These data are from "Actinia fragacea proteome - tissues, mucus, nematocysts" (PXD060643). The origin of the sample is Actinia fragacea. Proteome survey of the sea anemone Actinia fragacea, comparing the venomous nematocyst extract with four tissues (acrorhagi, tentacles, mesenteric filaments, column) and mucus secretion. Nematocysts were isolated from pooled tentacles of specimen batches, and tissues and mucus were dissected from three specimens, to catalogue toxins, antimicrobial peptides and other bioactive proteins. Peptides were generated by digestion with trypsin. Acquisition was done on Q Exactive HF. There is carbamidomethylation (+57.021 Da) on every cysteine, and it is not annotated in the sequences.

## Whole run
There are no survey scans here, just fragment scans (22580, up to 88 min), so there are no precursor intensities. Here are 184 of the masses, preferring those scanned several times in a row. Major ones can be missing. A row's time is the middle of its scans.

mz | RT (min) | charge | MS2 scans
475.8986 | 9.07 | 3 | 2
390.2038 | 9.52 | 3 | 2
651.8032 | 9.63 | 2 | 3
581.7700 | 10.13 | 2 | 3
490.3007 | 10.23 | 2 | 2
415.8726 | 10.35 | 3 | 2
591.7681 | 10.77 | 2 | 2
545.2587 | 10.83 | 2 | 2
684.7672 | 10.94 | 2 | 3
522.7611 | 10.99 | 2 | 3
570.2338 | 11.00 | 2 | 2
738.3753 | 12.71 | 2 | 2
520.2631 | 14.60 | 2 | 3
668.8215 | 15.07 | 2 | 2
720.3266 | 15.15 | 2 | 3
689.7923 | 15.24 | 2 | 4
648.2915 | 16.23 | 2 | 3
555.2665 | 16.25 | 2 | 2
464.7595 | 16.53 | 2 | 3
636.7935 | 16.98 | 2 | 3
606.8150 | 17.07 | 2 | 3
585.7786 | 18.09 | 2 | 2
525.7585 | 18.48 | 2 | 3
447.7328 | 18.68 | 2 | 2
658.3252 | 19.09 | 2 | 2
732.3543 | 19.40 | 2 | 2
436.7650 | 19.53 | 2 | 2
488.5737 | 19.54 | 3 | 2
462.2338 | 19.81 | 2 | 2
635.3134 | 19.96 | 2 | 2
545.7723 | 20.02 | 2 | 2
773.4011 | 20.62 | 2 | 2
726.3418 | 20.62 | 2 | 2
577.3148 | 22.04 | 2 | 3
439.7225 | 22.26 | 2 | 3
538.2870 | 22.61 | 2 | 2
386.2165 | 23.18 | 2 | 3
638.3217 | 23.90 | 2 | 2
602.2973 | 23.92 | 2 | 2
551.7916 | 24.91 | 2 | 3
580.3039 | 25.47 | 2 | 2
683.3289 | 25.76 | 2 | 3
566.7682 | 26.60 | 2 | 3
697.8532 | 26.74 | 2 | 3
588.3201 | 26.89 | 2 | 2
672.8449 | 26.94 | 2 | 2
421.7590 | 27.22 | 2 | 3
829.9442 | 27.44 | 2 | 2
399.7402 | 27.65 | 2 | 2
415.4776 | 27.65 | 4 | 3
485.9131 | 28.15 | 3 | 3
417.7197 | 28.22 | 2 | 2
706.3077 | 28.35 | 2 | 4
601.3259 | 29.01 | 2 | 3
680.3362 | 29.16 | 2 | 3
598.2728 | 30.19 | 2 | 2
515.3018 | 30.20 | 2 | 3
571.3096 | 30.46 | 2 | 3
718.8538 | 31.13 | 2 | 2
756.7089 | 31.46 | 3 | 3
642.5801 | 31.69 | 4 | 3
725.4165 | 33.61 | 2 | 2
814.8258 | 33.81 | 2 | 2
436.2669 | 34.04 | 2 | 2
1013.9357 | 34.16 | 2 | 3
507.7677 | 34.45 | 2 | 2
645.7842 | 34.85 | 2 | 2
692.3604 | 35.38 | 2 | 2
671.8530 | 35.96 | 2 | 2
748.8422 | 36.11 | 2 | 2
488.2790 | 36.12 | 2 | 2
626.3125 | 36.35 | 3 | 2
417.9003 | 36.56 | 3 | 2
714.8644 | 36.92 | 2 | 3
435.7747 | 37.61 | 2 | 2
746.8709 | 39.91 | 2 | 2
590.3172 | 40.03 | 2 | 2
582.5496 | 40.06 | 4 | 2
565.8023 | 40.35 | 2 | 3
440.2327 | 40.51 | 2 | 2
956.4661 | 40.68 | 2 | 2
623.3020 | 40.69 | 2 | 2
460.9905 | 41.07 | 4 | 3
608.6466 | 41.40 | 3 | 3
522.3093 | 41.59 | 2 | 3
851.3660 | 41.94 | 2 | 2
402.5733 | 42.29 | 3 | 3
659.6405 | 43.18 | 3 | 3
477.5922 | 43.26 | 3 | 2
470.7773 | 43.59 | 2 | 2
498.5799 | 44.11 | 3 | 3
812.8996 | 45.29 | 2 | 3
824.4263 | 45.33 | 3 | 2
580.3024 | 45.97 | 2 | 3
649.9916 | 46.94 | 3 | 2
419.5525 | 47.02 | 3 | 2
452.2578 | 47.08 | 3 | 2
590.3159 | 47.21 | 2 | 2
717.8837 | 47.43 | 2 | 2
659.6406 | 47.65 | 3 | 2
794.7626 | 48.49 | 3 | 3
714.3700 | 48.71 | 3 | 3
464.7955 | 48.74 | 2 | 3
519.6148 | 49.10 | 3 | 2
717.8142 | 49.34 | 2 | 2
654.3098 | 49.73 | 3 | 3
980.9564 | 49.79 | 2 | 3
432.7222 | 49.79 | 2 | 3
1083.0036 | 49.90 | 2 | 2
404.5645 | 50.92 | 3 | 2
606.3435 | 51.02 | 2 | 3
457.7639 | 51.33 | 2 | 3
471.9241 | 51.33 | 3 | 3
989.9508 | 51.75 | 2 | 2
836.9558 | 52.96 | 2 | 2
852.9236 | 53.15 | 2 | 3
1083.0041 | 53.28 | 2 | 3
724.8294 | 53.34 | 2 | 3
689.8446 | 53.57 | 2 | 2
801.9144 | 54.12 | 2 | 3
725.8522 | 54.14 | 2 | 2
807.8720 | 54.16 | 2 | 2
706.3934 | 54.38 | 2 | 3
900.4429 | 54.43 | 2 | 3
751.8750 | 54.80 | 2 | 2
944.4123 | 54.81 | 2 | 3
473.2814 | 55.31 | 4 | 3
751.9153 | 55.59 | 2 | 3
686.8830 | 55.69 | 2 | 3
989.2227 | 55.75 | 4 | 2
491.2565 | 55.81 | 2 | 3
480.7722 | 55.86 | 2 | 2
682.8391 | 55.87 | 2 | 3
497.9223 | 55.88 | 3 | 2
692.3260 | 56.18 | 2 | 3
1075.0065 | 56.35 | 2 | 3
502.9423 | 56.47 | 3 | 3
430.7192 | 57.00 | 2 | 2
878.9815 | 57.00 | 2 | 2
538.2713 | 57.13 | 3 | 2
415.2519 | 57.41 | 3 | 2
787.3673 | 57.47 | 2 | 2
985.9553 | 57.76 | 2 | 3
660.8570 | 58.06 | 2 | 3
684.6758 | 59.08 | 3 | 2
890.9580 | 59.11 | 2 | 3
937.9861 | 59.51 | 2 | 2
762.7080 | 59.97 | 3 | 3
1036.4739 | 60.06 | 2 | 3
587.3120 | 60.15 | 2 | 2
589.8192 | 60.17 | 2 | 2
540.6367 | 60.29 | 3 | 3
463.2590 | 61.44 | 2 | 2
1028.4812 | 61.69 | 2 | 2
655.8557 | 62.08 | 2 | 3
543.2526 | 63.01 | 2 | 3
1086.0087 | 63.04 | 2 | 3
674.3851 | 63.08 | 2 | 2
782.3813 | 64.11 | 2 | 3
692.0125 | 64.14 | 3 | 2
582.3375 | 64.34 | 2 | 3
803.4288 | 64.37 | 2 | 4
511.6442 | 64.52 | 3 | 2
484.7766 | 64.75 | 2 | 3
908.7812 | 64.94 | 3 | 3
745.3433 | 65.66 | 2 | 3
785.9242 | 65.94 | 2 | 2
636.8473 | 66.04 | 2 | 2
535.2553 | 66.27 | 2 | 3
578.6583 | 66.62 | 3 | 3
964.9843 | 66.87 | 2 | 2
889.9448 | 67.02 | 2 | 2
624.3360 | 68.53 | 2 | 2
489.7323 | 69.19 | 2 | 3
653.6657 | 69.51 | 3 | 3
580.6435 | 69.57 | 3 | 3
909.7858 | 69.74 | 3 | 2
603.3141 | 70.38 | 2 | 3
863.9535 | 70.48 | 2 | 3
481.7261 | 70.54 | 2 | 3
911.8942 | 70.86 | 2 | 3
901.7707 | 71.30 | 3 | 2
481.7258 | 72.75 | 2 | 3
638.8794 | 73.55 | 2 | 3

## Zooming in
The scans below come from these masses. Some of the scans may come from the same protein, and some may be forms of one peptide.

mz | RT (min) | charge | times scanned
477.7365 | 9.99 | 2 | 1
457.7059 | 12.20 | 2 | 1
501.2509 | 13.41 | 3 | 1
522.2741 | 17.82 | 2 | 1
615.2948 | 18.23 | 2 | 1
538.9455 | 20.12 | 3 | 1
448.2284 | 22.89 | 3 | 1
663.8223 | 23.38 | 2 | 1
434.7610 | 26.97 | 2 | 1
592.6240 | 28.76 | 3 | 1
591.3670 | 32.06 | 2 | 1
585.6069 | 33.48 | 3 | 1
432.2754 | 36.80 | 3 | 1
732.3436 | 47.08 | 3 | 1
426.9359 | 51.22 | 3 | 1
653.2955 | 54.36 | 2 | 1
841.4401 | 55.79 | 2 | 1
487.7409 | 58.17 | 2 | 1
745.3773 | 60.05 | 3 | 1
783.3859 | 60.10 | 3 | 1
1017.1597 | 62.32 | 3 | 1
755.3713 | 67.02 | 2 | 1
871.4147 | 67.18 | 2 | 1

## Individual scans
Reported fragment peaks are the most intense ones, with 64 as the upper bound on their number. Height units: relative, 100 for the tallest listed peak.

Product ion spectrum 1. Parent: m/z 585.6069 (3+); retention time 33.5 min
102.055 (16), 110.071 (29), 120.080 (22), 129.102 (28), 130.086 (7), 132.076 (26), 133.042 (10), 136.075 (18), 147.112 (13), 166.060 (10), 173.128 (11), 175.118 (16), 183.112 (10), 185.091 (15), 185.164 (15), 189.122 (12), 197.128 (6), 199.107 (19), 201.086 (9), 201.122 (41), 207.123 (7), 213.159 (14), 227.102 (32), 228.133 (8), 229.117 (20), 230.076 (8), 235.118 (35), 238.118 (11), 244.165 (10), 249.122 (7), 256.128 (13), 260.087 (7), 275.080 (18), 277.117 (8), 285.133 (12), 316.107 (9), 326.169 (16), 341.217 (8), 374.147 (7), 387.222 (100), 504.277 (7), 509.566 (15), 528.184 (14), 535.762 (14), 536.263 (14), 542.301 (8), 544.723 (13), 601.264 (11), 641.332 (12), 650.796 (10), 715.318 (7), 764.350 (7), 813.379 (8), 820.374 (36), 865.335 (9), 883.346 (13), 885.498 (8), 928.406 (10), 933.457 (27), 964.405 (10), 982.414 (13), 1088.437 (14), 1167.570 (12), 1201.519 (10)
Peak labels: y1 175.118 | y4 504.277 | y5 641.332 | y7 813.379 | y8 928.406 | y9 1088.437 | y9^2 544.723 | y10 1201.519 | y10^2 601.264 | y11^2 650.796 | y12^2 715.318 | y13^3 509.566 | b2 229.117 | b3 326.169 | b5-H2O 536.263 | a2 201.122 | imm. E 102.055 | imm. H 110.071 | imm. C(cam) 133.042
Assignment: VEPEVLCDGDHSLER (almost certain)
From: Fructose-bisphosphate aldolase (LOC116288771, A0A6P8H7K2, Actinia tenebrosa)

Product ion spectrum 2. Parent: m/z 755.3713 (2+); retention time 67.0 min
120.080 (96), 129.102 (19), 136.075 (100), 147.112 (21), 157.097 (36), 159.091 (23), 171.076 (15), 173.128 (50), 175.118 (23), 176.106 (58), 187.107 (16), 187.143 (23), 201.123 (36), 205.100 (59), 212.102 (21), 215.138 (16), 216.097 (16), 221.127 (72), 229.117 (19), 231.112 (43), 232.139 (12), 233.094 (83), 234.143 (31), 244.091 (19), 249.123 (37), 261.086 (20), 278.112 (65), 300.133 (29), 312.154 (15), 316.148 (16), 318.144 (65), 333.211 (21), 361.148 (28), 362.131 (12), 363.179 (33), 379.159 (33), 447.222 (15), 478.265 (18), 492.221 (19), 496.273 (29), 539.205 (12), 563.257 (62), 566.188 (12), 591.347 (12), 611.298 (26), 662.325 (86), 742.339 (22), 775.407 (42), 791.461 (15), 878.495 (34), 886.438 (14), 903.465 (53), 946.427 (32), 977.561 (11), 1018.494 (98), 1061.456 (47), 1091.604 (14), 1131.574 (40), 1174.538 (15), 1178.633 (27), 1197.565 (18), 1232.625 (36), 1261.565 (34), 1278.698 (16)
Peak labels: y1 175.118 | y2 232.139 | y3 363.179 | y4 492.221 | y5 563.257 | y6 662.325 | y7 775.407 | y8 903.465 | y9 1018.494 | y10 1131.574 | y11 1232.625 | b2 278.112 | b3 379.159 | y8-NH3 886.438 | b2-NH3 261.086 | b3-H2O 361.148 | b3-NH3 362.131 | b11-NH3 1261.565 | imm. Y 136.075
Assignment: YNTLDQIVAEMGR (almost certain)
From: Carboxypeptidase B-like (LOC116293336, A0A6P8HVA7, Actinia tenebrosa)

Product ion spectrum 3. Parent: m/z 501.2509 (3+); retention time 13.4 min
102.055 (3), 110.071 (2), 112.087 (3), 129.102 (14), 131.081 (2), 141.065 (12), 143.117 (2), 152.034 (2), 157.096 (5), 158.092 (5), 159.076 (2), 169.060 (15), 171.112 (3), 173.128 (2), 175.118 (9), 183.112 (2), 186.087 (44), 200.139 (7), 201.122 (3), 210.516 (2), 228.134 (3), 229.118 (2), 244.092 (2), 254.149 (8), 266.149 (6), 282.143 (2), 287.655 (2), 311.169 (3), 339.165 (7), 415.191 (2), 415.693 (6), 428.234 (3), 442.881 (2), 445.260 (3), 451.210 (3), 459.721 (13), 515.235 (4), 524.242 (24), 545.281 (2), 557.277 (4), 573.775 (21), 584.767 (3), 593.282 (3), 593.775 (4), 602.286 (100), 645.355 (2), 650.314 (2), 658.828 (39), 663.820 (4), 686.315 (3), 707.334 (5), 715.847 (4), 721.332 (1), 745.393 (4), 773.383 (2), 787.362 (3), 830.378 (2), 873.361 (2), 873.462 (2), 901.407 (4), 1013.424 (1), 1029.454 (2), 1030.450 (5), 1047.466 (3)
Peak labels: y1 175.118 | y3 445.260 | y4^2 287.655 | y7^2 459.721 | y8^2 524.242 | y9^2 573.775 | y10^2 602.286 | y11^2 658.828 | y12^2 715.847 | b2 186.087 | y3-NH3 428.234 | y4-NH3 557.277 | y5-NH3 686.315 | y6-NH3 787.362 | y7-NH3 901.407 | y7-NH3^2 451.210 | y8-NH3 1030.450 | y8-H2O^2 515.235 | y10-H2O^2 593.282 | y10-NH3^2 593.775 | y11-NH3^2 650.314 | y12-NH3^2 707.334 | b2-NH3 169.060 | b3-NH3 282.143 | b4-NH3 339.165 | a2 158.092 | int GV-CO 129.102 | int IG-CO 143.117 | int GV 157.096 | int IG 171.112 | int NI-CO 200.139 | int VE-CO 201.122 | int NI 228.134 | int VE 229.118 | int EN 244.092 | imm. E 102.055 | imm. R-NH3 112.087
Assignment: ANIGVENTEENRR (almost certain)
From: Fructose-bisphosphate aldolase (LOC116288771, A0A6P8H7K2, Actinia tenebrosa)

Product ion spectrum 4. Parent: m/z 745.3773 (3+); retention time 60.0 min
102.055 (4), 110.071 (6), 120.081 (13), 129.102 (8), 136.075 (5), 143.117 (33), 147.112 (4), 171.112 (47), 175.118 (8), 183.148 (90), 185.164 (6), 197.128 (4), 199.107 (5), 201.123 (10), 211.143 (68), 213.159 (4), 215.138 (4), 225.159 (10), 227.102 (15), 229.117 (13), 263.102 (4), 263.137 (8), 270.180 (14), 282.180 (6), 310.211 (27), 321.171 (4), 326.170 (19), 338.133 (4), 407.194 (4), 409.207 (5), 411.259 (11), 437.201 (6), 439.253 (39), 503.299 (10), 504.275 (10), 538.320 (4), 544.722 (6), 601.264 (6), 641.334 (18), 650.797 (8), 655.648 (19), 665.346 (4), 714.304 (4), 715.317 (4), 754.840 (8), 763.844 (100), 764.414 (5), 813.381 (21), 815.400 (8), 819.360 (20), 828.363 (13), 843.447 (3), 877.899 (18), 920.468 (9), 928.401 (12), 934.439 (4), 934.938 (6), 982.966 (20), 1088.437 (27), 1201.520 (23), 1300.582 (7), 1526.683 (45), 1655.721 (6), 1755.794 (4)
Against scan 1, this peptide measures about 479.31 Da heavier. Recurring here: that scan's y7, y8, y9, y9^2, y10, y10^2, y11^2 and y12^2.
Peak labels: y1 175.118 | y4 504.275 | y5 641.334 | y5^2 321.171 | y7 813.381 | y7^2 407.194 | y8 928.401 | y9 1088.437 | y9^2 544.722 | y10 1201.520 | y10^2 601.264 | y11 1300.582 | y11^2 650.797 | y12^2 715.317 | y13 1526.683 | y13^2 763.844 | y14 1655.721 | y14^2 828.363 | y15^2 877.899 | y16^2 934.439 | y17^2 982.966 | y17^3 655.648 | b2 171.112 | b3 270.180 | y13-H2O^2 754.840 | y14-H2O^2 819.360 | a2 143.117 | int PI-CO 183.148 | int IV-CO 185.164 | int VP 197.128 | int EP-CO 199.107 | int SL 201.123 | int PI 211.143 | int IV 213.159 | int EP 227.102 | int VE 229.117 | int IVP 310.211 | int VEP 326.170 | int PIVE 439.253 | int PIVEPE 665.346 | int PEVLCD 714.304 | imm. E 102.055 | imm. H 110.071 | y16^2 iso1 934.938
Assignment: GIVPIVEPEVLCDGDHSLER (almost certain)
From: Fructose-bisphosphate aldolase (LOC116288771, A0A6P8H7K2, Actinia tenebrosa)

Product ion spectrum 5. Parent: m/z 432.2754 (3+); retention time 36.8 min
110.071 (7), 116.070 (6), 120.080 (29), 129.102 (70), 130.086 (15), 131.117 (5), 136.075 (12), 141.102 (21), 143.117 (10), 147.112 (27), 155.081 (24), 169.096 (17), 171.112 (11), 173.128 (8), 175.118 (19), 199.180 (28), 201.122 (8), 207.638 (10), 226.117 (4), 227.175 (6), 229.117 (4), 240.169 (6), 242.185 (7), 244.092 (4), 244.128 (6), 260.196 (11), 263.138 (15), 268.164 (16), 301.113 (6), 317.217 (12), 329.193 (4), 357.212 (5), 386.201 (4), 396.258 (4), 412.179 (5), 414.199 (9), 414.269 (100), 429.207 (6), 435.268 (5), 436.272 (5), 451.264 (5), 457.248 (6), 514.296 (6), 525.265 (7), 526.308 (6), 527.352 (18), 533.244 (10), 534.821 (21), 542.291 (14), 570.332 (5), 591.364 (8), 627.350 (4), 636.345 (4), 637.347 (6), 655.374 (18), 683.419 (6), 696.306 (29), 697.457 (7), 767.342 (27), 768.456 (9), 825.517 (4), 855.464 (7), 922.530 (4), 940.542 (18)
Peak labels: y1 147.112 | y2 260.196 | y3 317.217 | y4 414.269 | y4^2 207.638 | y5 527.352 | y7 697.457 | y8 825.517 | y9 940.542 | y10^2 534.821 | y11^2 591.364 | b2 227.175 | b6 655.374 | b7 768.456 | y1-H2O 129.102 | y1-NH3 130.086 | y2-H2O 242.185 | y4-H2O 396.258 | y9-H2O 922.530 | y10-NH3^2 526.308 | a2 199.180 | int IPG 268.164 | int DQG 301.113 | int IKD 357.212 | int DQGI 414.199 | int KDQG 429.207
Assignment: IIKDQGIIPGIK (almost certain)
From: Fructose-bisphosphate aldolase (LOC116288771, A0A6P8H7K2, Actinia tenebrosa)

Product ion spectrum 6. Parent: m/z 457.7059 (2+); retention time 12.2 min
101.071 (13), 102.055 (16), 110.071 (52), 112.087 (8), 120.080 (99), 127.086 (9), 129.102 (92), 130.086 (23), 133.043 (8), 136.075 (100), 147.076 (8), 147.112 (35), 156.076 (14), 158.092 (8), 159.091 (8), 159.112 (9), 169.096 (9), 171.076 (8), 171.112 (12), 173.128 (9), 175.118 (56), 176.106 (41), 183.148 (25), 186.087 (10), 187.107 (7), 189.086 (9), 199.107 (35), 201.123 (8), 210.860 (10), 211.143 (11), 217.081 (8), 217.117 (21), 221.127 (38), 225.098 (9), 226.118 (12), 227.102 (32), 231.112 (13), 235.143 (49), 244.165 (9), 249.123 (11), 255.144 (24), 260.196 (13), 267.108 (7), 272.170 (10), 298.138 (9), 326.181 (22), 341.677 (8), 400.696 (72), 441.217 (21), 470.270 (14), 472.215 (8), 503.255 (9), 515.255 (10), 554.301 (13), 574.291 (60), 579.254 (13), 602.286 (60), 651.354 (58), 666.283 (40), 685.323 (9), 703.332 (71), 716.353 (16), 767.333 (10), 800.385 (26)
Peak labels: y1 175.118 | y5 579.254 | y6 666.283 | y7 767.333 | b2 249.123 | y1-NH3 158.092 | y5-CH4SO 515.255 | y6-CH4SO 602.286 | y7-CH4SO 703.332 | b2-H2O 231.112 | a2 221.127 | imm. E 102.055 | imm. R-NH3 112.087 | imm. F 120.080
Assignment: FTSGAEM[Oxidation]R (more likely than not)
From: Fructose-bisphosphate aldolase (LOC116288771, A0A6P8H7K2, Actinia tenebrosa), if the peptide is right

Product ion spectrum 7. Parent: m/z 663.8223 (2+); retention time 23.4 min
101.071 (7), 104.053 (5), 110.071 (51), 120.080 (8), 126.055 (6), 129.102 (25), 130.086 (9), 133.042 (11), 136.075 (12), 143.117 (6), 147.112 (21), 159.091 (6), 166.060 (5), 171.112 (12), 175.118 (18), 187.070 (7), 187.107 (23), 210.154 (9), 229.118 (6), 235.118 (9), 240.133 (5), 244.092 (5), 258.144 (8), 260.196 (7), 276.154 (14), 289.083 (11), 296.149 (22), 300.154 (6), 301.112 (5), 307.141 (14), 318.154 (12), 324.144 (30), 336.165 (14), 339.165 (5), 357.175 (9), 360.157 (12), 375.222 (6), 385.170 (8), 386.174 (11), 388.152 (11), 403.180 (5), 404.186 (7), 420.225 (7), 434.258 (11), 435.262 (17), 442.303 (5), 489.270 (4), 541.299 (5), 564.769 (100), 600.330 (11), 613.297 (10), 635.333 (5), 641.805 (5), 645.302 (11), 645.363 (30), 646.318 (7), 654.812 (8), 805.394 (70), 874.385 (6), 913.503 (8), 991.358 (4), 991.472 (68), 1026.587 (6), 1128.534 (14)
Peak labels: y1 175.118 | y7 645.363 | y8 805.394 | y9 991.472 | y10 1128.534 | y10^2 564.769 | y11^2 613.297 | b3 336.165 | b3-H2O 318.154 | a2 171.112 | precursor-H2O^2 654.812 | int SV 187.107 | int PH 235.118 | int HW-CO 296.149 | int HW 324.144 | imm. H 110.071 | imm. C(cam) 133.042 | imm. W 159.091
Assignment: TPHWCGGSVVAR (almost certain)
From: Prostasin-like (LOC116298650, A0A6P8I3B1, Actinia tenebrosa)

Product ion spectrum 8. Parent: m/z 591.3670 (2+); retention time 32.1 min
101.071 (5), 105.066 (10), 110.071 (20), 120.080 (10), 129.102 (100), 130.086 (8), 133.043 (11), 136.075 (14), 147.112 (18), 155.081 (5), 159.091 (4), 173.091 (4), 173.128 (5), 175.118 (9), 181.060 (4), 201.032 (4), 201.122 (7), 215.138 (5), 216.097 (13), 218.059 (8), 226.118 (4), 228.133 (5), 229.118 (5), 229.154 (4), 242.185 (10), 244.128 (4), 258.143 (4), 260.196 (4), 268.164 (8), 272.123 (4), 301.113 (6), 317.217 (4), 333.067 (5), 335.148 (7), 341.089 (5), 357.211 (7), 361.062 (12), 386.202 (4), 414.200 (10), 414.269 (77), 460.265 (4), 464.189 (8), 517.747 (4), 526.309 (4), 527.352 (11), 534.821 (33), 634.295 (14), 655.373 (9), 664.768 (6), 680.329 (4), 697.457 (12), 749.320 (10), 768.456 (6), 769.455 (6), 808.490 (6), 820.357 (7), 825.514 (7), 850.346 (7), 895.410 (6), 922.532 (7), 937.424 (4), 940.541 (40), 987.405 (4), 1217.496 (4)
Compared with scan 5, the neutral mass is about 113.08 Da lighter. Shared peaks include that scan's y2, y3, y4, y5, y7, y8, y9 and y10^2. Moved by the same mass: that scan's b7 to 655.373 (b6 here).
Peak labels: y1 147.112 | y2 260.196 | y3 317.217 | y4 414.269 | y5 527.352 | y7 697.457 | y8 825.514 | y9 940.541 | y10^2 534.821 | b2 242.185 | b3 357.211 | b6 655.373 | b7 768.456 | b9 922.532 | y1-H2O 129.102 | y1-NH3 130.086 | y8-NH3 808.490 | y10-NH3^2 526.309 | int IPG 268.164 | int DQG 301.113 | imm. Q 101.071
Assignment: IKDQGIIPGIK (almost certain)
From: Fructose-bisphosphate aldolase (LOC116288771, A0A6P8H7K2, Actinia tenebrosa)

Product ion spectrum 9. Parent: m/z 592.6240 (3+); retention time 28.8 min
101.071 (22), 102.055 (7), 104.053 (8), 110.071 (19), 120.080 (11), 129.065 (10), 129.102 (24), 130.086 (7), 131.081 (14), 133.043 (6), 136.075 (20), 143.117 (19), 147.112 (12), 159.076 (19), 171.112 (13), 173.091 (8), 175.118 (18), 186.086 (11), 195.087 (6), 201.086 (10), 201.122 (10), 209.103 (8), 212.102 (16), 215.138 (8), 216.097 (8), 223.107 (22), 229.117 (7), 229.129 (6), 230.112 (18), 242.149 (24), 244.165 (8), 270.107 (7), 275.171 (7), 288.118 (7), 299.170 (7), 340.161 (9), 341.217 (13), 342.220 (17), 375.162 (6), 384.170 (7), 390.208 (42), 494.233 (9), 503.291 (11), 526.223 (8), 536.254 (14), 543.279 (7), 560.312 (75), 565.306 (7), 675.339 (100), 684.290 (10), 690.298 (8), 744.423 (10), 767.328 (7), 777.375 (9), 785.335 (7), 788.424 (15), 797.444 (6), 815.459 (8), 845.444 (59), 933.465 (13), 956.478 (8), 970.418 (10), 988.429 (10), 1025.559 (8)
Peak labels: y1 175.118 | y3 390.208 | y4 503.291 | y5 560.312 | y6 675.339 | y7 788.424 | y8 845.444 | b2 129.065 | b3 230.112 | b11 988.429 | y9-NH3 956.478 | b3-H2O 212.102 | b4-H2O 340.161 | b6-H2O 526.223 | b8-H2O 684.290 | b9-H2O 785.335 | b11-H2O 970.418 | a2 101.071 | int GT-CO 131.081 | int GL-CO 143.117 | int GT 159.076 | int GL 171.112 | int QG 186.086 | int LS 201.122 | int SQ 216.097 | int LD 229.117 | int EGT-H2O 270.107 | int EGT 288.118 | int QGL 299.170 | imm. E 102.055
Assignment: AGTQGEGTTQGLDGLSQR (almost certain)
From: Fructose-bisphosphate aldolase (LOC116288771, A0A6P8H7K2, Actinia tenebrosa)

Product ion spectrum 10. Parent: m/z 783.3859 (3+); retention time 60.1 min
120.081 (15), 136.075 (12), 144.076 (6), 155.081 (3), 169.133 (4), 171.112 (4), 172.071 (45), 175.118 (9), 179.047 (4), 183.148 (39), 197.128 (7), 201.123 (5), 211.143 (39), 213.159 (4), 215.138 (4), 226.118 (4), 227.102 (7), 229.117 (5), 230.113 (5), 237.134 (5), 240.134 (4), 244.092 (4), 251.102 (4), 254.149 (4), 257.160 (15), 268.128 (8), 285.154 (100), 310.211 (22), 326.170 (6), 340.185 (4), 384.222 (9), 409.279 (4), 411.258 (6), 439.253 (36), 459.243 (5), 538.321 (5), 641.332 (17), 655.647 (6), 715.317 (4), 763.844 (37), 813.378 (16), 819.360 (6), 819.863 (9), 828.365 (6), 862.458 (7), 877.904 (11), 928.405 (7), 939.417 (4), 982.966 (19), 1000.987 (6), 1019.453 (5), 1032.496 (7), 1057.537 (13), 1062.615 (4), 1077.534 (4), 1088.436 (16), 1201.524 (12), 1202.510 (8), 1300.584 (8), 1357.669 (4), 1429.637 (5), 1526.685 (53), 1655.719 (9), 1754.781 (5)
Against scan 4, the neutral mass is about 114.03 Da heavier. Shared peaks include scan 4's y11, y12^2, y13, y13^2, y14, y14^2, y15^2 and y17^2.
Peak labels: y1 175.118 | y5 641.332 | y7 813.378 | y8 928.405 | y9 1088.436 | y10 1201.524 | y11 1300.584 | y12 1429.637 | y12^2 715.317 | y13 1526.685 | y13^2 763.844 | y14 1655.719 | y14^2 828.365 | y15 1754.781 | y15^2 877.904 | y17^2 982.966 | y18^2 1032.496 | b2 172.071 | b3 285.154 | b4 384.222 | y14-H2O^2 819.360 | b3-NH3 268.128 | a2 144.076 | a3 257.160 | int VP-CO 169.133 | int GI 171.112 | int PI-CO 183.148 | int VP 197.128 | int SL 201.123 | int PI 211.143 | int IV 213.159 | int EP 227.102 | int VE 229.117 | int IVP 310.211 | int VEP 326.170 | int VPIV 409.279 | int PIVE 439.253 | y14-H2O^2 iso1 819.863
Assignment: NGIVPIVEPEVLCDGDHSLER (almost certain)
From: Fructose-bisphosphate aldolase (LOC116288771, A0A6P8H7K2, Actinia tenebrosa)

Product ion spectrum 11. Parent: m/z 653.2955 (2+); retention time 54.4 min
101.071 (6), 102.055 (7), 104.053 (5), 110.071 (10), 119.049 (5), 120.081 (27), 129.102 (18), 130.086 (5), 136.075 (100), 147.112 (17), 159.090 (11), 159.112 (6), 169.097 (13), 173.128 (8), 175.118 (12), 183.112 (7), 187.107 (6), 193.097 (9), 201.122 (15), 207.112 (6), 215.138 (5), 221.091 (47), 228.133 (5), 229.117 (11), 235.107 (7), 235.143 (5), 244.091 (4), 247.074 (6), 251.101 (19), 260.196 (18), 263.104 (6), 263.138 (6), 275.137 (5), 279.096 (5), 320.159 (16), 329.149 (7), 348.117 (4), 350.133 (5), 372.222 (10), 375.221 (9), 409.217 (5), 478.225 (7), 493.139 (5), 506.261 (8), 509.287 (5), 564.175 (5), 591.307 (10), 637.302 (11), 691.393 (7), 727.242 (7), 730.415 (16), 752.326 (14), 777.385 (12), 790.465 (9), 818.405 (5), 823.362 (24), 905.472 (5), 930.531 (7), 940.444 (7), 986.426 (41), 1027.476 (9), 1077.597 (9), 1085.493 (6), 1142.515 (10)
Peak labels: y1 147.112 | y2 260.196 | y3 375.221 | y4 506.261 | y5 637.302 | y6 752.326 | y7 823.362 | y8 986.426 | y9 1085.493 | y10 1142.515 | b2 221.091 | b3 320.159 | y1-H2O 129.102 | y1-NH3 130.086 | a2 193.097 | int DL-CO 201.122 | int YA-CO 207.112 | int DL 229.117 | int YA 235.107 | int VY-CO 235.143 | int DM 247.074 | int VY 263.138 | int YAD 350.133 | int DMMD 493.139 | imm. M 104.053 | imm. Y 136.075
Assignment: YGVYADMMDLK (almost certain)
From: Prostasin-like (LOC116298650, A0A6P8I3B1, Actinia tenebrosa)

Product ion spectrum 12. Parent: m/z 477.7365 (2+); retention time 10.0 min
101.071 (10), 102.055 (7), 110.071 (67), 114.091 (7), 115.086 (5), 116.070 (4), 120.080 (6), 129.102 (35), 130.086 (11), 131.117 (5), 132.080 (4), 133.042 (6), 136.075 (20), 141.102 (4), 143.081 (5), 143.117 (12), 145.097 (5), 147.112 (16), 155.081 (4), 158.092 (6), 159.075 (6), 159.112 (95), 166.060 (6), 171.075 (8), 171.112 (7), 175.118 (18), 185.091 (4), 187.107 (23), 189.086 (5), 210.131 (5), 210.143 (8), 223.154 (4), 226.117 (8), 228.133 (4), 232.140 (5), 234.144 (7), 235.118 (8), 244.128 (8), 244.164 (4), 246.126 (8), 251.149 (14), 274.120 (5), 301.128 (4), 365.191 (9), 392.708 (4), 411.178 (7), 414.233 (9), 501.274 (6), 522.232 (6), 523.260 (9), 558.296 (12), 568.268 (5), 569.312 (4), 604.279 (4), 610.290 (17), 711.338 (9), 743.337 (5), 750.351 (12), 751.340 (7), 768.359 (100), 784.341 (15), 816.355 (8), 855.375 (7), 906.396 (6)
Peak labels: y1 175.118 | y2 232.140 | y4 523.260 | y5 610.290 | y6 711.338 | y7 768.359 | b2 187.107 | b3 244.128 | y1-NH3 158.092 | y7-H2O 750.351 | y7-NH3 751.340 | b3-H2O 226.117 | a2 159.112 | int GT 159.075 | int TS-H2O 171.075 | int TS 189.086 | imm. Q 101.071 | imm. Y 136.075
Assignment: SVGTSYQGR (almost certain)
From: Carboxypeptidase B-like (LOC116293336, A0A6P8HVA7, Actinia tenebrosa)

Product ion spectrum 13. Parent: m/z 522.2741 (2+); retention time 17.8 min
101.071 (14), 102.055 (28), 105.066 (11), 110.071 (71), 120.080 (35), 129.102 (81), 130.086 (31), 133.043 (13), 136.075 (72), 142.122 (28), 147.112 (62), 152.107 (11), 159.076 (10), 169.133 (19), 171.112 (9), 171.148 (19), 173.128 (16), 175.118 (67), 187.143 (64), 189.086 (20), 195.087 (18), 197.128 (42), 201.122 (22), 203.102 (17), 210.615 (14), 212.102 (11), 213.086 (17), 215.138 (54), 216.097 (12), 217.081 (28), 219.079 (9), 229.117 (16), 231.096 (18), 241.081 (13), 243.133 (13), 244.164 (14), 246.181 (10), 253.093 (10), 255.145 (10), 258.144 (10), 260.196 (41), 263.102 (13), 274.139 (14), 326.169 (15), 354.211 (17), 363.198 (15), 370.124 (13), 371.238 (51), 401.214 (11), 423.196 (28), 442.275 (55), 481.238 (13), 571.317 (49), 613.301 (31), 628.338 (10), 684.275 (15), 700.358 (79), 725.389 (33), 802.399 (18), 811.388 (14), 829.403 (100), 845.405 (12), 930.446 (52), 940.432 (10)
Peak labels: y1 175.118 | y3 371.238 | y4 442.275 | y5 571.317 | y6 700.358 | y7 829.403 | y8 930.446 | b2 215.138 | y3-NH3 354.211 | y7-H2O 811.388 | b2-H2O 197.128 | b3-H2O 326.169 | a2 187.143 | imm. E 102.055
Assignment: LTEEEAPVR (almost certain)
From: Sorting nexin-5-like (LOC116303291, A0A6P8IP58, Actinia tenebrosa)

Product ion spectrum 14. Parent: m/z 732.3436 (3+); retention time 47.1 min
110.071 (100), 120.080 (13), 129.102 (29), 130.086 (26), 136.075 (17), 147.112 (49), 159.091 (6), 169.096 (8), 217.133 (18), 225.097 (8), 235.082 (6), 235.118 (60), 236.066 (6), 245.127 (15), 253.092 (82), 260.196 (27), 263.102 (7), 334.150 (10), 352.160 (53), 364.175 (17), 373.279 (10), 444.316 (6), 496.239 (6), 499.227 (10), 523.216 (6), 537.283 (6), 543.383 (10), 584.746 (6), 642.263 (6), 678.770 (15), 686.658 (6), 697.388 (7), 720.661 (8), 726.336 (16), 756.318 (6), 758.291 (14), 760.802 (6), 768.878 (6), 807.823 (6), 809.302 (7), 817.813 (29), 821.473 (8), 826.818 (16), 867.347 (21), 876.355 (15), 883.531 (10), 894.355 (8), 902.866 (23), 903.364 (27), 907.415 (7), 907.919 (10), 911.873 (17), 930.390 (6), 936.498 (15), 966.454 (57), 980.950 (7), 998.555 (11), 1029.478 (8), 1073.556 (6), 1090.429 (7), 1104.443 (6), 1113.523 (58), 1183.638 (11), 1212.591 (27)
Peak labels: y1 147.112 | y2 260.196 | y3 373.279 | y4 444.316 | y5 543.383 | y7 821.473 | y8 936.498 | y9 1073.556 | y9^2 537.283 | y15^2 907.415 | y16^2 980.950 | y17^2 1029.478 | y17^3 686.658 | b2 235.118 | b13^2 826.818 | b14^2 876.355 | b15^2 911.873 | y1-H2O 129.102 | y1-NH3 130.086 | b3-H2O 364.175 | b5-H2O 642.263 | b9-H2O 1104.443 | b11-H2O^2 678.770 | b13-H2O^2 817.813 | b14-H2O^2 867.347 | b15-H2O^2 902.866 | b15-NH3^2 903.364 | precursor-H2O^3 726.336 | int PF-CO 217.133 | int PF 245.127 | int PFYD 523.216 | imm. H 110.071 | imm. F 120.080 | imm. Y 136.075 | y15^2 iso1 907.919
Assignment: HPFYDAYNNHDYDVALIK (almost certain)
From: Prostasin-like (LOC116298650, A0A6P8I3B1, Actinia tenebrosa)
Probably co-isolated: DHVFPLMEEGYK/2 at m/z 732.84, with b2 253.092 | b3 352.160 | y4 496.239 | b4 499.227 | y6 756.318 | y8 966.454 | y9 1113.523 | y10 1212.591

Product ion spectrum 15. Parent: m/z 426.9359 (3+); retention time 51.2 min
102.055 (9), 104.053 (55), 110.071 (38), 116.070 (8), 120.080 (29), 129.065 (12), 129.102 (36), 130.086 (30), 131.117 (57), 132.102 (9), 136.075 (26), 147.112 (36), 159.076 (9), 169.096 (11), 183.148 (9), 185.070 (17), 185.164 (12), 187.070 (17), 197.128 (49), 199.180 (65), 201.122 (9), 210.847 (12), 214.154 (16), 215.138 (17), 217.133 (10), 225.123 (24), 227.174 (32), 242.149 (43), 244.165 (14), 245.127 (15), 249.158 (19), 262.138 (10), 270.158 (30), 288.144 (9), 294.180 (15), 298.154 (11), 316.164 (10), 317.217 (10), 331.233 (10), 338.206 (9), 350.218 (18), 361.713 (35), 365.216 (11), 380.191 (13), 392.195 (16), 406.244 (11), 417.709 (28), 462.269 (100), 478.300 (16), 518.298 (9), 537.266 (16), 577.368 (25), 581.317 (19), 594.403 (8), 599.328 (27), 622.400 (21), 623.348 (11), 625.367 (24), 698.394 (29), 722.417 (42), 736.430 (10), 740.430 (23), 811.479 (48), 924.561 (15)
Peak labels: y1 147.112 | y2 294.180 | y3 365.216 | y4 462.269 | y5 599.328 | y6 698.394 | y7 811.479 | y7^2 406.244 | y8 924.561 | b2 242.149 | y1-H2O 129.102 | y1-NH3 130.086 | b2-NH3 225.123 | b3-NH3 338.206 | a2 214.154 | int PAF 316.164 | int LVH 350.218 | imm. H 110.071 | imm. F 120.080
Assignment: LQLILVHPAFK (almost certain)
From: Sorting nexin-5-like (LOC116303291, A0A6P8IP58, Actinia tenebrosa)

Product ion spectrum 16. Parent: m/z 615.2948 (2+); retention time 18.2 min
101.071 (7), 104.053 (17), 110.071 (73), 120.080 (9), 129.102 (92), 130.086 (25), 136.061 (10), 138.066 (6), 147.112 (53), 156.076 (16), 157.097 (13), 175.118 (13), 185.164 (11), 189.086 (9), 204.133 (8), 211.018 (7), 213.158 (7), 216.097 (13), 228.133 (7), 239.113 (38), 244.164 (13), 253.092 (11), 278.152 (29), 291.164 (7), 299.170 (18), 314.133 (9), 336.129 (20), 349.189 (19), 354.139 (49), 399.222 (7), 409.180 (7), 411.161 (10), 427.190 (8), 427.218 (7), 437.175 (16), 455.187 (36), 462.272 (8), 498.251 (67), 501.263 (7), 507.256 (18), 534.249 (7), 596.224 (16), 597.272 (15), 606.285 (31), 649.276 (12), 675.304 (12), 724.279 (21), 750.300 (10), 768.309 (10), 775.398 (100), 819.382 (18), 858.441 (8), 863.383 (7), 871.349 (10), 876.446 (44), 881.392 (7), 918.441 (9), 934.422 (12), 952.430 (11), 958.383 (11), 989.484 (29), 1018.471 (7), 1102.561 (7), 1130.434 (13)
Peak labels: y1 147.112 | y2 278.152 | y3 349.189 | y4 462.272 | y7 775.398 | y8 876.446 | y9^2 507.256 | b3 354.139 | b4 455.187 | b7 768.309 | b8 881.392 | b9 952.430 | y1-H2O 129.102 | y1-NH3 130.086 | y8-H2O 858.441 | y9-H2O^2 498.251 | b3-H2O 336.129 | b4-H2O 437.175 | b7-H2O 750.300 | b8-H2O 863.383 | b9-H2O 934.422 | a2 189.086 | a4 427.190 | precursor-H2O^2 606.285 | int HT 239.113 | int DH 253.092 | int PSE 314.133 | int PSEL 427.218 | imm. M 104.053 | imm. H 110.071
Assignment: TDHTPSELAMK (almost certain)
From: Fructose-bisphosphate aldolase (LOC116288771, A0A6P8H7K2, Actinia tenebrosa)

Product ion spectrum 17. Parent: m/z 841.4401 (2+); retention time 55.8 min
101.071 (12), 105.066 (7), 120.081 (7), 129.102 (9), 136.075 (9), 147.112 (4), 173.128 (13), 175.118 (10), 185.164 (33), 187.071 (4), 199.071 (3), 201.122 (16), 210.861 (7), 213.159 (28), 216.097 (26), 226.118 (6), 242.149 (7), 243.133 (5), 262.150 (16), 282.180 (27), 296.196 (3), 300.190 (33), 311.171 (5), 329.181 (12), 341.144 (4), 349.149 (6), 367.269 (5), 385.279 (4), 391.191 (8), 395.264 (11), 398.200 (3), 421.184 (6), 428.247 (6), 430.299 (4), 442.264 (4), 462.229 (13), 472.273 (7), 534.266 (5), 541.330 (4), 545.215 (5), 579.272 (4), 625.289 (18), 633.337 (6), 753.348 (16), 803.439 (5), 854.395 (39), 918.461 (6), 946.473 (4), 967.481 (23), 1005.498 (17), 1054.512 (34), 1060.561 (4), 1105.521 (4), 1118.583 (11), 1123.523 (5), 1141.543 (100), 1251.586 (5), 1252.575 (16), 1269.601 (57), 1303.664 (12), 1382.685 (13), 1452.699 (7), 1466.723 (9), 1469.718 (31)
Peak labels: y1 175.118 | y2 262.150 | y3 391.191 | y4 462.229 | y5 625.289 | y6 753.348 | y7 854.395 | y8 967.481 | y9 1054.512 | y10 1141.543 | y11 1269.601 | y12 1382.685 | y13 1469.718 | b2 213.159 | b3 300.190 | b5 541.330 | y10-H2O 1123.523 | y11-H2O 1251.586 | y11-NH3 1252.575 | y13-NH3 1452.699 | b3-H2O 282.180 | b4-H2O 395.264 | a2 185.164 | int LS-CO 173.128 | int LS 201.122 | int QS 216.097 | int LQ 242.149 | int SLQ-H2O 311.171 | int SLQ 329.181 | int LSLQ 442.264 | imm. Q 101.071 | imm. Y 136.075
Assignment: VLSLQSSLTQYAESR (almost certain)
From: Sorting nexin-5-like (LOC116303291, A0A6P8IP58, Actinia tenebrosa)

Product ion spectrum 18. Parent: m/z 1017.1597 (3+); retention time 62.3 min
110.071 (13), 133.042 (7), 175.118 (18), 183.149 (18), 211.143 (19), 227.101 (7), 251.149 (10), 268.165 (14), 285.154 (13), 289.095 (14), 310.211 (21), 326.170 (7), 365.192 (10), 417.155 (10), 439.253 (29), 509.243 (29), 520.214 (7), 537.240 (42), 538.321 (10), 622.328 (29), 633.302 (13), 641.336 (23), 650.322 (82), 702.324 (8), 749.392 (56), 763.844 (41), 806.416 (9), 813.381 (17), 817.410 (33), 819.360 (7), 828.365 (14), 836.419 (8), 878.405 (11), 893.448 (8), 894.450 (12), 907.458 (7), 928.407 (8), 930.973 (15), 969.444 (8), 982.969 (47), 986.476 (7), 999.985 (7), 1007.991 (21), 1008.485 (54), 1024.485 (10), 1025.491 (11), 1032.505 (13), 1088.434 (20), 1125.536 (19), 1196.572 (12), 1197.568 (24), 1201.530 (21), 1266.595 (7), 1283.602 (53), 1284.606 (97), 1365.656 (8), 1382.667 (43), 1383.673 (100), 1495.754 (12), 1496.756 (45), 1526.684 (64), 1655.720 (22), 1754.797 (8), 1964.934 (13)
Relative to scan 10, this peptide measures about 701.32 Da heavier. The peaks in common include scan 10's y10, y13, y13^2, y14, y14^2, y15, y17^2 and y18^2. Shifted by that mass: that scan's b3 to 986.476 (b9 here).
Peak labels: y1 175.118 | y5 641.336 | y7 813.381 | y8 928.407 | y9 1088.434 | y10 1201.530 | y13 1526.684 | y13^2 763.844 | y14 1655.720 | y14^2 828.365 | y15 1754.797 | y17 1964.934 | y17^2 982.969 | y18^2 1032.505 | b6 702.324 | b9 986.476 | y14-H2O^2 819.360 | b3-H2O 268.165 | b9-NH3 969.444 | int NGI 285.154 | int IVP 310.211 | int VEP 326.170 | int CQQ 417.155 | int PIVE 439.253 | imm. H 110.071 | imm. C(cam) 133.042
Assignment: ATICQQNGIVPIVEPEVLCDGDHSLER (almost certain)
From: Fructose-bisphosphate aldolase (LOC116288771, A0A6P8H7K2, Actinia tenebrosa)

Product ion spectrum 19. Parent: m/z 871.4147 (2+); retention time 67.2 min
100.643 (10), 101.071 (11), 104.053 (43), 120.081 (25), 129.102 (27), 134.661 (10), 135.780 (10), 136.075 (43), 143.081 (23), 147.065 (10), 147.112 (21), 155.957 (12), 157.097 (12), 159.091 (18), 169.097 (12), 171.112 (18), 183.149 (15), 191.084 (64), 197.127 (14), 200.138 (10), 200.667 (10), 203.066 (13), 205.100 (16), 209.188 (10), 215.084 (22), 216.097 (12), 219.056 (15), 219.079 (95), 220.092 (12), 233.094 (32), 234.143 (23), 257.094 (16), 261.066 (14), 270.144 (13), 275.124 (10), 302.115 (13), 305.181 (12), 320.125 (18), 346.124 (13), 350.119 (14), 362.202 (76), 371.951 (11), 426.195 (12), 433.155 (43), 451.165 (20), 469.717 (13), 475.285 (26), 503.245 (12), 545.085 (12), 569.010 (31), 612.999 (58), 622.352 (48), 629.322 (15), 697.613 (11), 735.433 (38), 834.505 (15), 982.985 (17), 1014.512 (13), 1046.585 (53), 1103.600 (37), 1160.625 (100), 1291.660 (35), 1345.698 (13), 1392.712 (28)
Peak labels: no assignments
Assignment: unknown

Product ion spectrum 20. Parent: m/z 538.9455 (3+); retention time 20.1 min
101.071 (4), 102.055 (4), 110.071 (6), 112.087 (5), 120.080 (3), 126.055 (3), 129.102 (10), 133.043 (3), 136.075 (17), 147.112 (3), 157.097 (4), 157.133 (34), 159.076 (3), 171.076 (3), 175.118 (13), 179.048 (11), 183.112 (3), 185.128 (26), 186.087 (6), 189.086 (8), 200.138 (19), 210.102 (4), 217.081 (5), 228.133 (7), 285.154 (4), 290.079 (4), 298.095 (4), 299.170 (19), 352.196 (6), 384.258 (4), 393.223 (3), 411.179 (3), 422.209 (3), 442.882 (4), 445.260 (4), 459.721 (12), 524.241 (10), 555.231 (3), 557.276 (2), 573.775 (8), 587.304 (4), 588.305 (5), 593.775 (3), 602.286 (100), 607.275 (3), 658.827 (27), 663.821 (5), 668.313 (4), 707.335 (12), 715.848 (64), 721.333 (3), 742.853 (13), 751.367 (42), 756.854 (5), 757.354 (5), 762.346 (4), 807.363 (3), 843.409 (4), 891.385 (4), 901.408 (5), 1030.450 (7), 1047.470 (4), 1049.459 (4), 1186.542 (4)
Relative to scan 3, the neutral mass is about 113.08 Da heavier. The peaks in common include scan 3's y1, y3, y7^2, y8^2, y9^2, y10^2, y11^2 and y12^2. Moved by the same mass: that scan's b2 to 299.170 (b3 here).
Peak labels: y1 175.118 | y3 445.260 | y7^2 459.721 | y8 1047.470 | y8^2 524.241 | y9^2 573.775 | y10^2 602.286 | y11^2 658.827 | y12^2 715.848 | y13^2 751.367 | b2 185.128 | b3 299.170 | y4-NH3 557.276 | y7-NH3 901.408 | y8-NH3 1030.450 | y10-NH3 1186.542 | y10-NH3^2 593.775 | y12-NH3^2 707.335 | y13-NH3^2 742.853 | a2 157.133 | int GV-CO 129.102 | int GV 157.097 | int AN 186.087 | int NI-CO 200.138 | int NI 228.133 | int NIG 285.154 | imm. E 102.055 | imm. R-NH3 112.087
Assignment: LANIGVENTEENRR (almost certain)
From: Fructose-bisphosphate aldolase (LOC116288771, A0A6P8H7K2, Actinia tenebrosa)

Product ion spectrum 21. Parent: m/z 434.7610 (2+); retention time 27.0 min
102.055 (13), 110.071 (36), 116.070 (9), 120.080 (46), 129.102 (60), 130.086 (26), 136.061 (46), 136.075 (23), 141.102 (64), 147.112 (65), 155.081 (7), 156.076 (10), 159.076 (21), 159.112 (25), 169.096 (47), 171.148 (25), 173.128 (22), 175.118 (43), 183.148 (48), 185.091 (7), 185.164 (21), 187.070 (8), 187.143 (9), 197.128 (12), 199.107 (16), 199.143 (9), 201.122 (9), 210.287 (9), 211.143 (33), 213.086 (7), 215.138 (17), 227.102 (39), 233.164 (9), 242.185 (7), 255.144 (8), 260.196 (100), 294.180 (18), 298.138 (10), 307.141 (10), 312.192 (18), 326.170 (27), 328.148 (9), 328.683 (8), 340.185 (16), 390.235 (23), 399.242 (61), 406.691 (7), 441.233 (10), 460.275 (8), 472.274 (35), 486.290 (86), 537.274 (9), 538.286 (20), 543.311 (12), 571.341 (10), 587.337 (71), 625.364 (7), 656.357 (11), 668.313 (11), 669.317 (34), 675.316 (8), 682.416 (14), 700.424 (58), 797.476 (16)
Peak labels: y1 147.112 | y2 260.196 | y4 486.290 | y5 587.337 | y6 700.424 | y7 797.476 | y7^2 399.242 | b2 169.096 | y1-H2O 129.102 | y1-NH3 130.086 | y2-H2O 242.185 | y6-H2O 682.416 | y7-H2O^2 390.235 | a2 141.102 | int PLT-H2O 294.180 | int PLT 312.192 | int TPE 328.148 | int PEL 340.185 | int LTPE 441.233 | int PLTPE 538.286 | imm. E 102.055
Assignment: APLTPELK (almost certain)
From: Fructose-bisphosphate aldolase (LOC116288771, A0A6P8H7K2, Actinia tenebrosa)

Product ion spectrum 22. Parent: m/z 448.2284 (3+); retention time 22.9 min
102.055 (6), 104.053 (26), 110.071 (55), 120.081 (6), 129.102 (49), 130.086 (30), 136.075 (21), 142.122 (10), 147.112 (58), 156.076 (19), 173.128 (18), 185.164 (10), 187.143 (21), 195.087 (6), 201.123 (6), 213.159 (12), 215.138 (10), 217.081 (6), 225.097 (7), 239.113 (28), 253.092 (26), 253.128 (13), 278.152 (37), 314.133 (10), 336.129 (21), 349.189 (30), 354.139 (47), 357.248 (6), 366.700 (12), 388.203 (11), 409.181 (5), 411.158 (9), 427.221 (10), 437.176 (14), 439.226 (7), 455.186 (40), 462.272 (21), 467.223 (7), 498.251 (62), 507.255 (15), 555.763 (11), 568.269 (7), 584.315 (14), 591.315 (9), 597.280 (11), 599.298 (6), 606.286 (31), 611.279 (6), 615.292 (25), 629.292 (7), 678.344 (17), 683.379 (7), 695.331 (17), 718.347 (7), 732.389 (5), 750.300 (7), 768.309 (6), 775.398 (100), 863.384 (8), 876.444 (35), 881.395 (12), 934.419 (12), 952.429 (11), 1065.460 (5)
Compared with scan 16, the neutral mass is about 113.09 Da heavier. Recurring here: scan 16's y1, y2, y3, y4, y7, y8 and y9^2. Shifted by that mass: that scan's b3 to 467.223 (b4 here), b4 to 568.269 (b5 here), b7 to 881.395 (b8 here).
Peak labels: y1 147.112 | y2 278.152 | y3 349.189 | y4 462.272 | y5 591.315 | y6 678.344 | y7 775.398 | y7^2 388.203 | y8 876.444 | y9^2 507.255 | y11^2 615.292 | b2 215.138 | b4 467.223 | b5 568.269 | b8 881.395 | y1-H2O 129.102 | y1-NH3 130.086 | y9-H2O^2 498.251 | y10-H2O^2 555.763 | y11-H2O^2 606.286 | b8-H2O 863.384 | a2 187.143 | a4 439.226 | int TD 217.081 | int DH-CO 225.097 | int HT 239.113 | int DH 253.092 | int PSE 314.133 | int TDH-H2O 336.129 | int TDH 354.139 | int TDHT 455.186 | int PSELAM 629.292 | imm. E 102.055 | imm. M 104.053 | imm. H 110.071
Assignment: ITDHTPSELAMK (almost certain)
From: Fructose-bisphosphate aldolase (LOC116288771, A0A6P8H7K2, Actinia tenebrosa)

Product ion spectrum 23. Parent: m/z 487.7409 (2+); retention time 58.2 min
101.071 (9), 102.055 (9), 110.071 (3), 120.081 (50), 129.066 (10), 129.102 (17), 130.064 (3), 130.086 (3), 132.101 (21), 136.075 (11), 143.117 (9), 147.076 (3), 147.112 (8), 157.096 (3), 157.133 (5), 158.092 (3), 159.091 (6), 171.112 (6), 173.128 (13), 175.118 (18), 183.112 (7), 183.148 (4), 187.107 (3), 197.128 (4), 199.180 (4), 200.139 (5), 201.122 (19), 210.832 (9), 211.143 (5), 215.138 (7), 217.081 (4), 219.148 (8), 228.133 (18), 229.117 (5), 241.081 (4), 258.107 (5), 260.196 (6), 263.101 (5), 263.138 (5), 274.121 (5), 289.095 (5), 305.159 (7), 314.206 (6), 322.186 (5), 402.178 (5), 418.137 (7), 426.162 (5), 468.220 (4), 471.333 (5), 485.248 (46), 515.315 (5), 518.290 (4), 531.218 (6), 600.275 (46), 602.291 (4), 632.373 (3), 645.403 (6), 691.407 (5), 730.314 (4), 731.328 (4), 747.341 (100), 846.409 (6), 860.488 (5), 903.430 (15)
Peak labels: y1 175.118 | y2 322.186 | y3 485.248 | y4 600.275 | y5 747.341 | y6 846.409 | y7 903.430 | b2 129.066 | b3 228.133 | y1-NH3 158.092 | y2-NH3 305.159 | y3-NH3 468.220 | y5-NH3 730.314 | a2 101.071 | a3 200.139 | int GV-CO 129.102 | int GV 157.096 | int FD 263.101 | int FDY 426.162 | imm. F 120.081 | imm. Y 136.075
Assignment: AGVFDYFR (almost certain)
From: Carboxypeptidase B-like (LOC116293336, A0A6P8HVA7, Actinia tenebrosa)

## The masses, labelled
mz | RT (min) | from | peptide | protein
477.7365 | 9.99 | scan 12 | SVGTSYQGR | Carboxypeptidase B-like (A0A6P8HVA7)
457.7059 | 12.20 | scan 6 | FTSGAEM[Oxidation]R (uncertain) | Fructose-bisphosphate aldolase (A0A6P8H7K2), if the peptide is right
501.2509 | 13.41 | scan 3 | ANIGVENTEENRR | Fructose-bisphosphate aldolase (A0A6P8H7K2)
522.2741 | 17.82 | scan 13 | LTEEEAPVR | Sorting nexin-5-like (A0A6P8IP58)
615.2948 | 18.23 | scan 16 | TDHTPSELAMK | Fructose-bisphosphate aldolase (A0A6P8H7K2)
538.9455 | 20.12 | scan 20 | LANIGVENTEENRR | Fructose-bisphosphate aldolase (A0A6P8H7K2)
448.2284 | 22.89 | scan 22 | ITDHTPSELAMK | Fructose-bisphosphate aldolase (A0A6P8H7K2)
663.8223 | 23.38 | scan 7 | TPHWCGGSVVAR | Prostasin-like (A0A6P8I3B1)
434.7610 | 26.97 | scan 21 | APLTPELK | Fructose-bisphosphate aldolase (A0A6P8H7K2)
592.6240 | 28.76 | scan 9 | AGTQGEGTTQGLDGLSQR | Fructose-bisphosphate aldolase (A0A6P8H7K2)
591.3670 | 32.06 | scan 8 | IKDQGIIPGIK | Fructose-bisphosphate aldolase (A0A6P8H7K2)
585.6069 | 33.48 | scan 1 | VEPEVLCDGDHSLER | Fructose-bisphosphate aldolase (A0A6P8H7K2)
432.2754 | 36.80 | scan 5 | IIKDQGIIPGIK | Fructose-bisphosphate aldolase (A0A6P8H7K2)
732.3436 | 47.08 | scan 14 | HPFYDAYNNHDYDVALIK | Prostasin-like (A0A6P8I3B1)
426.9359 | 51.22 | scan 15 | LQLILVHPAFK | Sorting nexin-5-like (A0A6P8IP58)
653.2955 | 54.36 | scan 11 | YGVYADMMDLK | Prostasin-like (A0A6P8I3B1)
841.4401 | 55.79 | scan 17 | VLSLQSSLTQYAESR | Sorting nexin-5-like (A0A6P8IP58)
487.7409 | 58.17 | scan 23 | AGVFDYFR | Carboxypeptidase B-like (A0A6P8HVA7)
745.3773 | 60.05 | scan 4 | GIVPIVEPEVLCDGDHSLER | Fructose-bisphosphate aldolase (A0A6P8H7K2)
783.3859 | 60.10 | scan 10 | NGIVPIVEPEVLCDGDHSLER | Fructose-bisphosphate aldolase (A0A6P8H7K2)
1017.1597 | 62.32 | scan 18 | ATICQQNGIVPIVEPEVLCDGDHSLER | Fructose-bisphosphate aldolase (A0A6P8H7K2)
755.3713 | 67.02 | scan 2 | YNTLDQIVAEMGR | Carboxypeptidase B-like (A0A6P8HVA7)
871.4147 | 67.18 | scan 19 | unknown | -

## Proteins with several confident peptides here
- Scans 1, 3, 4, 5, 8, 9, 10, 16, 18, 20, 21 and 22: 12 peptides of Fructose-bisphosphate aldolase (LOC116288771, A0A6P8H7K2, Actinia tenebrosa). These scans cover residues 3-10, 41-54, 94-105, 114-131, 151-162 and 172-198 of its 359 residues. Scan 6 may belong here too.
- Scans 2, 12 and 23: 3 peptides of Carboxypeptidase B-like (LOC116293336, A0A6P8HVA7, Actinia tenebrosa). These scans cover residues 106-126 and 139-147 of its 409 residues.
- Scans 7, 11 and 14: 3 peptides of Prostasin-like (LOC116298650, A0A6P8I3B1, Actinia tenebrosa). These scans cover residues 176-187, 233-250 and 370-380 of its 390 residues.
- Scans 13, 15 and 17: 3 peptides of Sorting nexin-5-like (LOC116303291, A0A6P8IP58, Actinia tenebrosa). These scans cover residues 113-123, 132-140 and 331-345 of its 369 residues.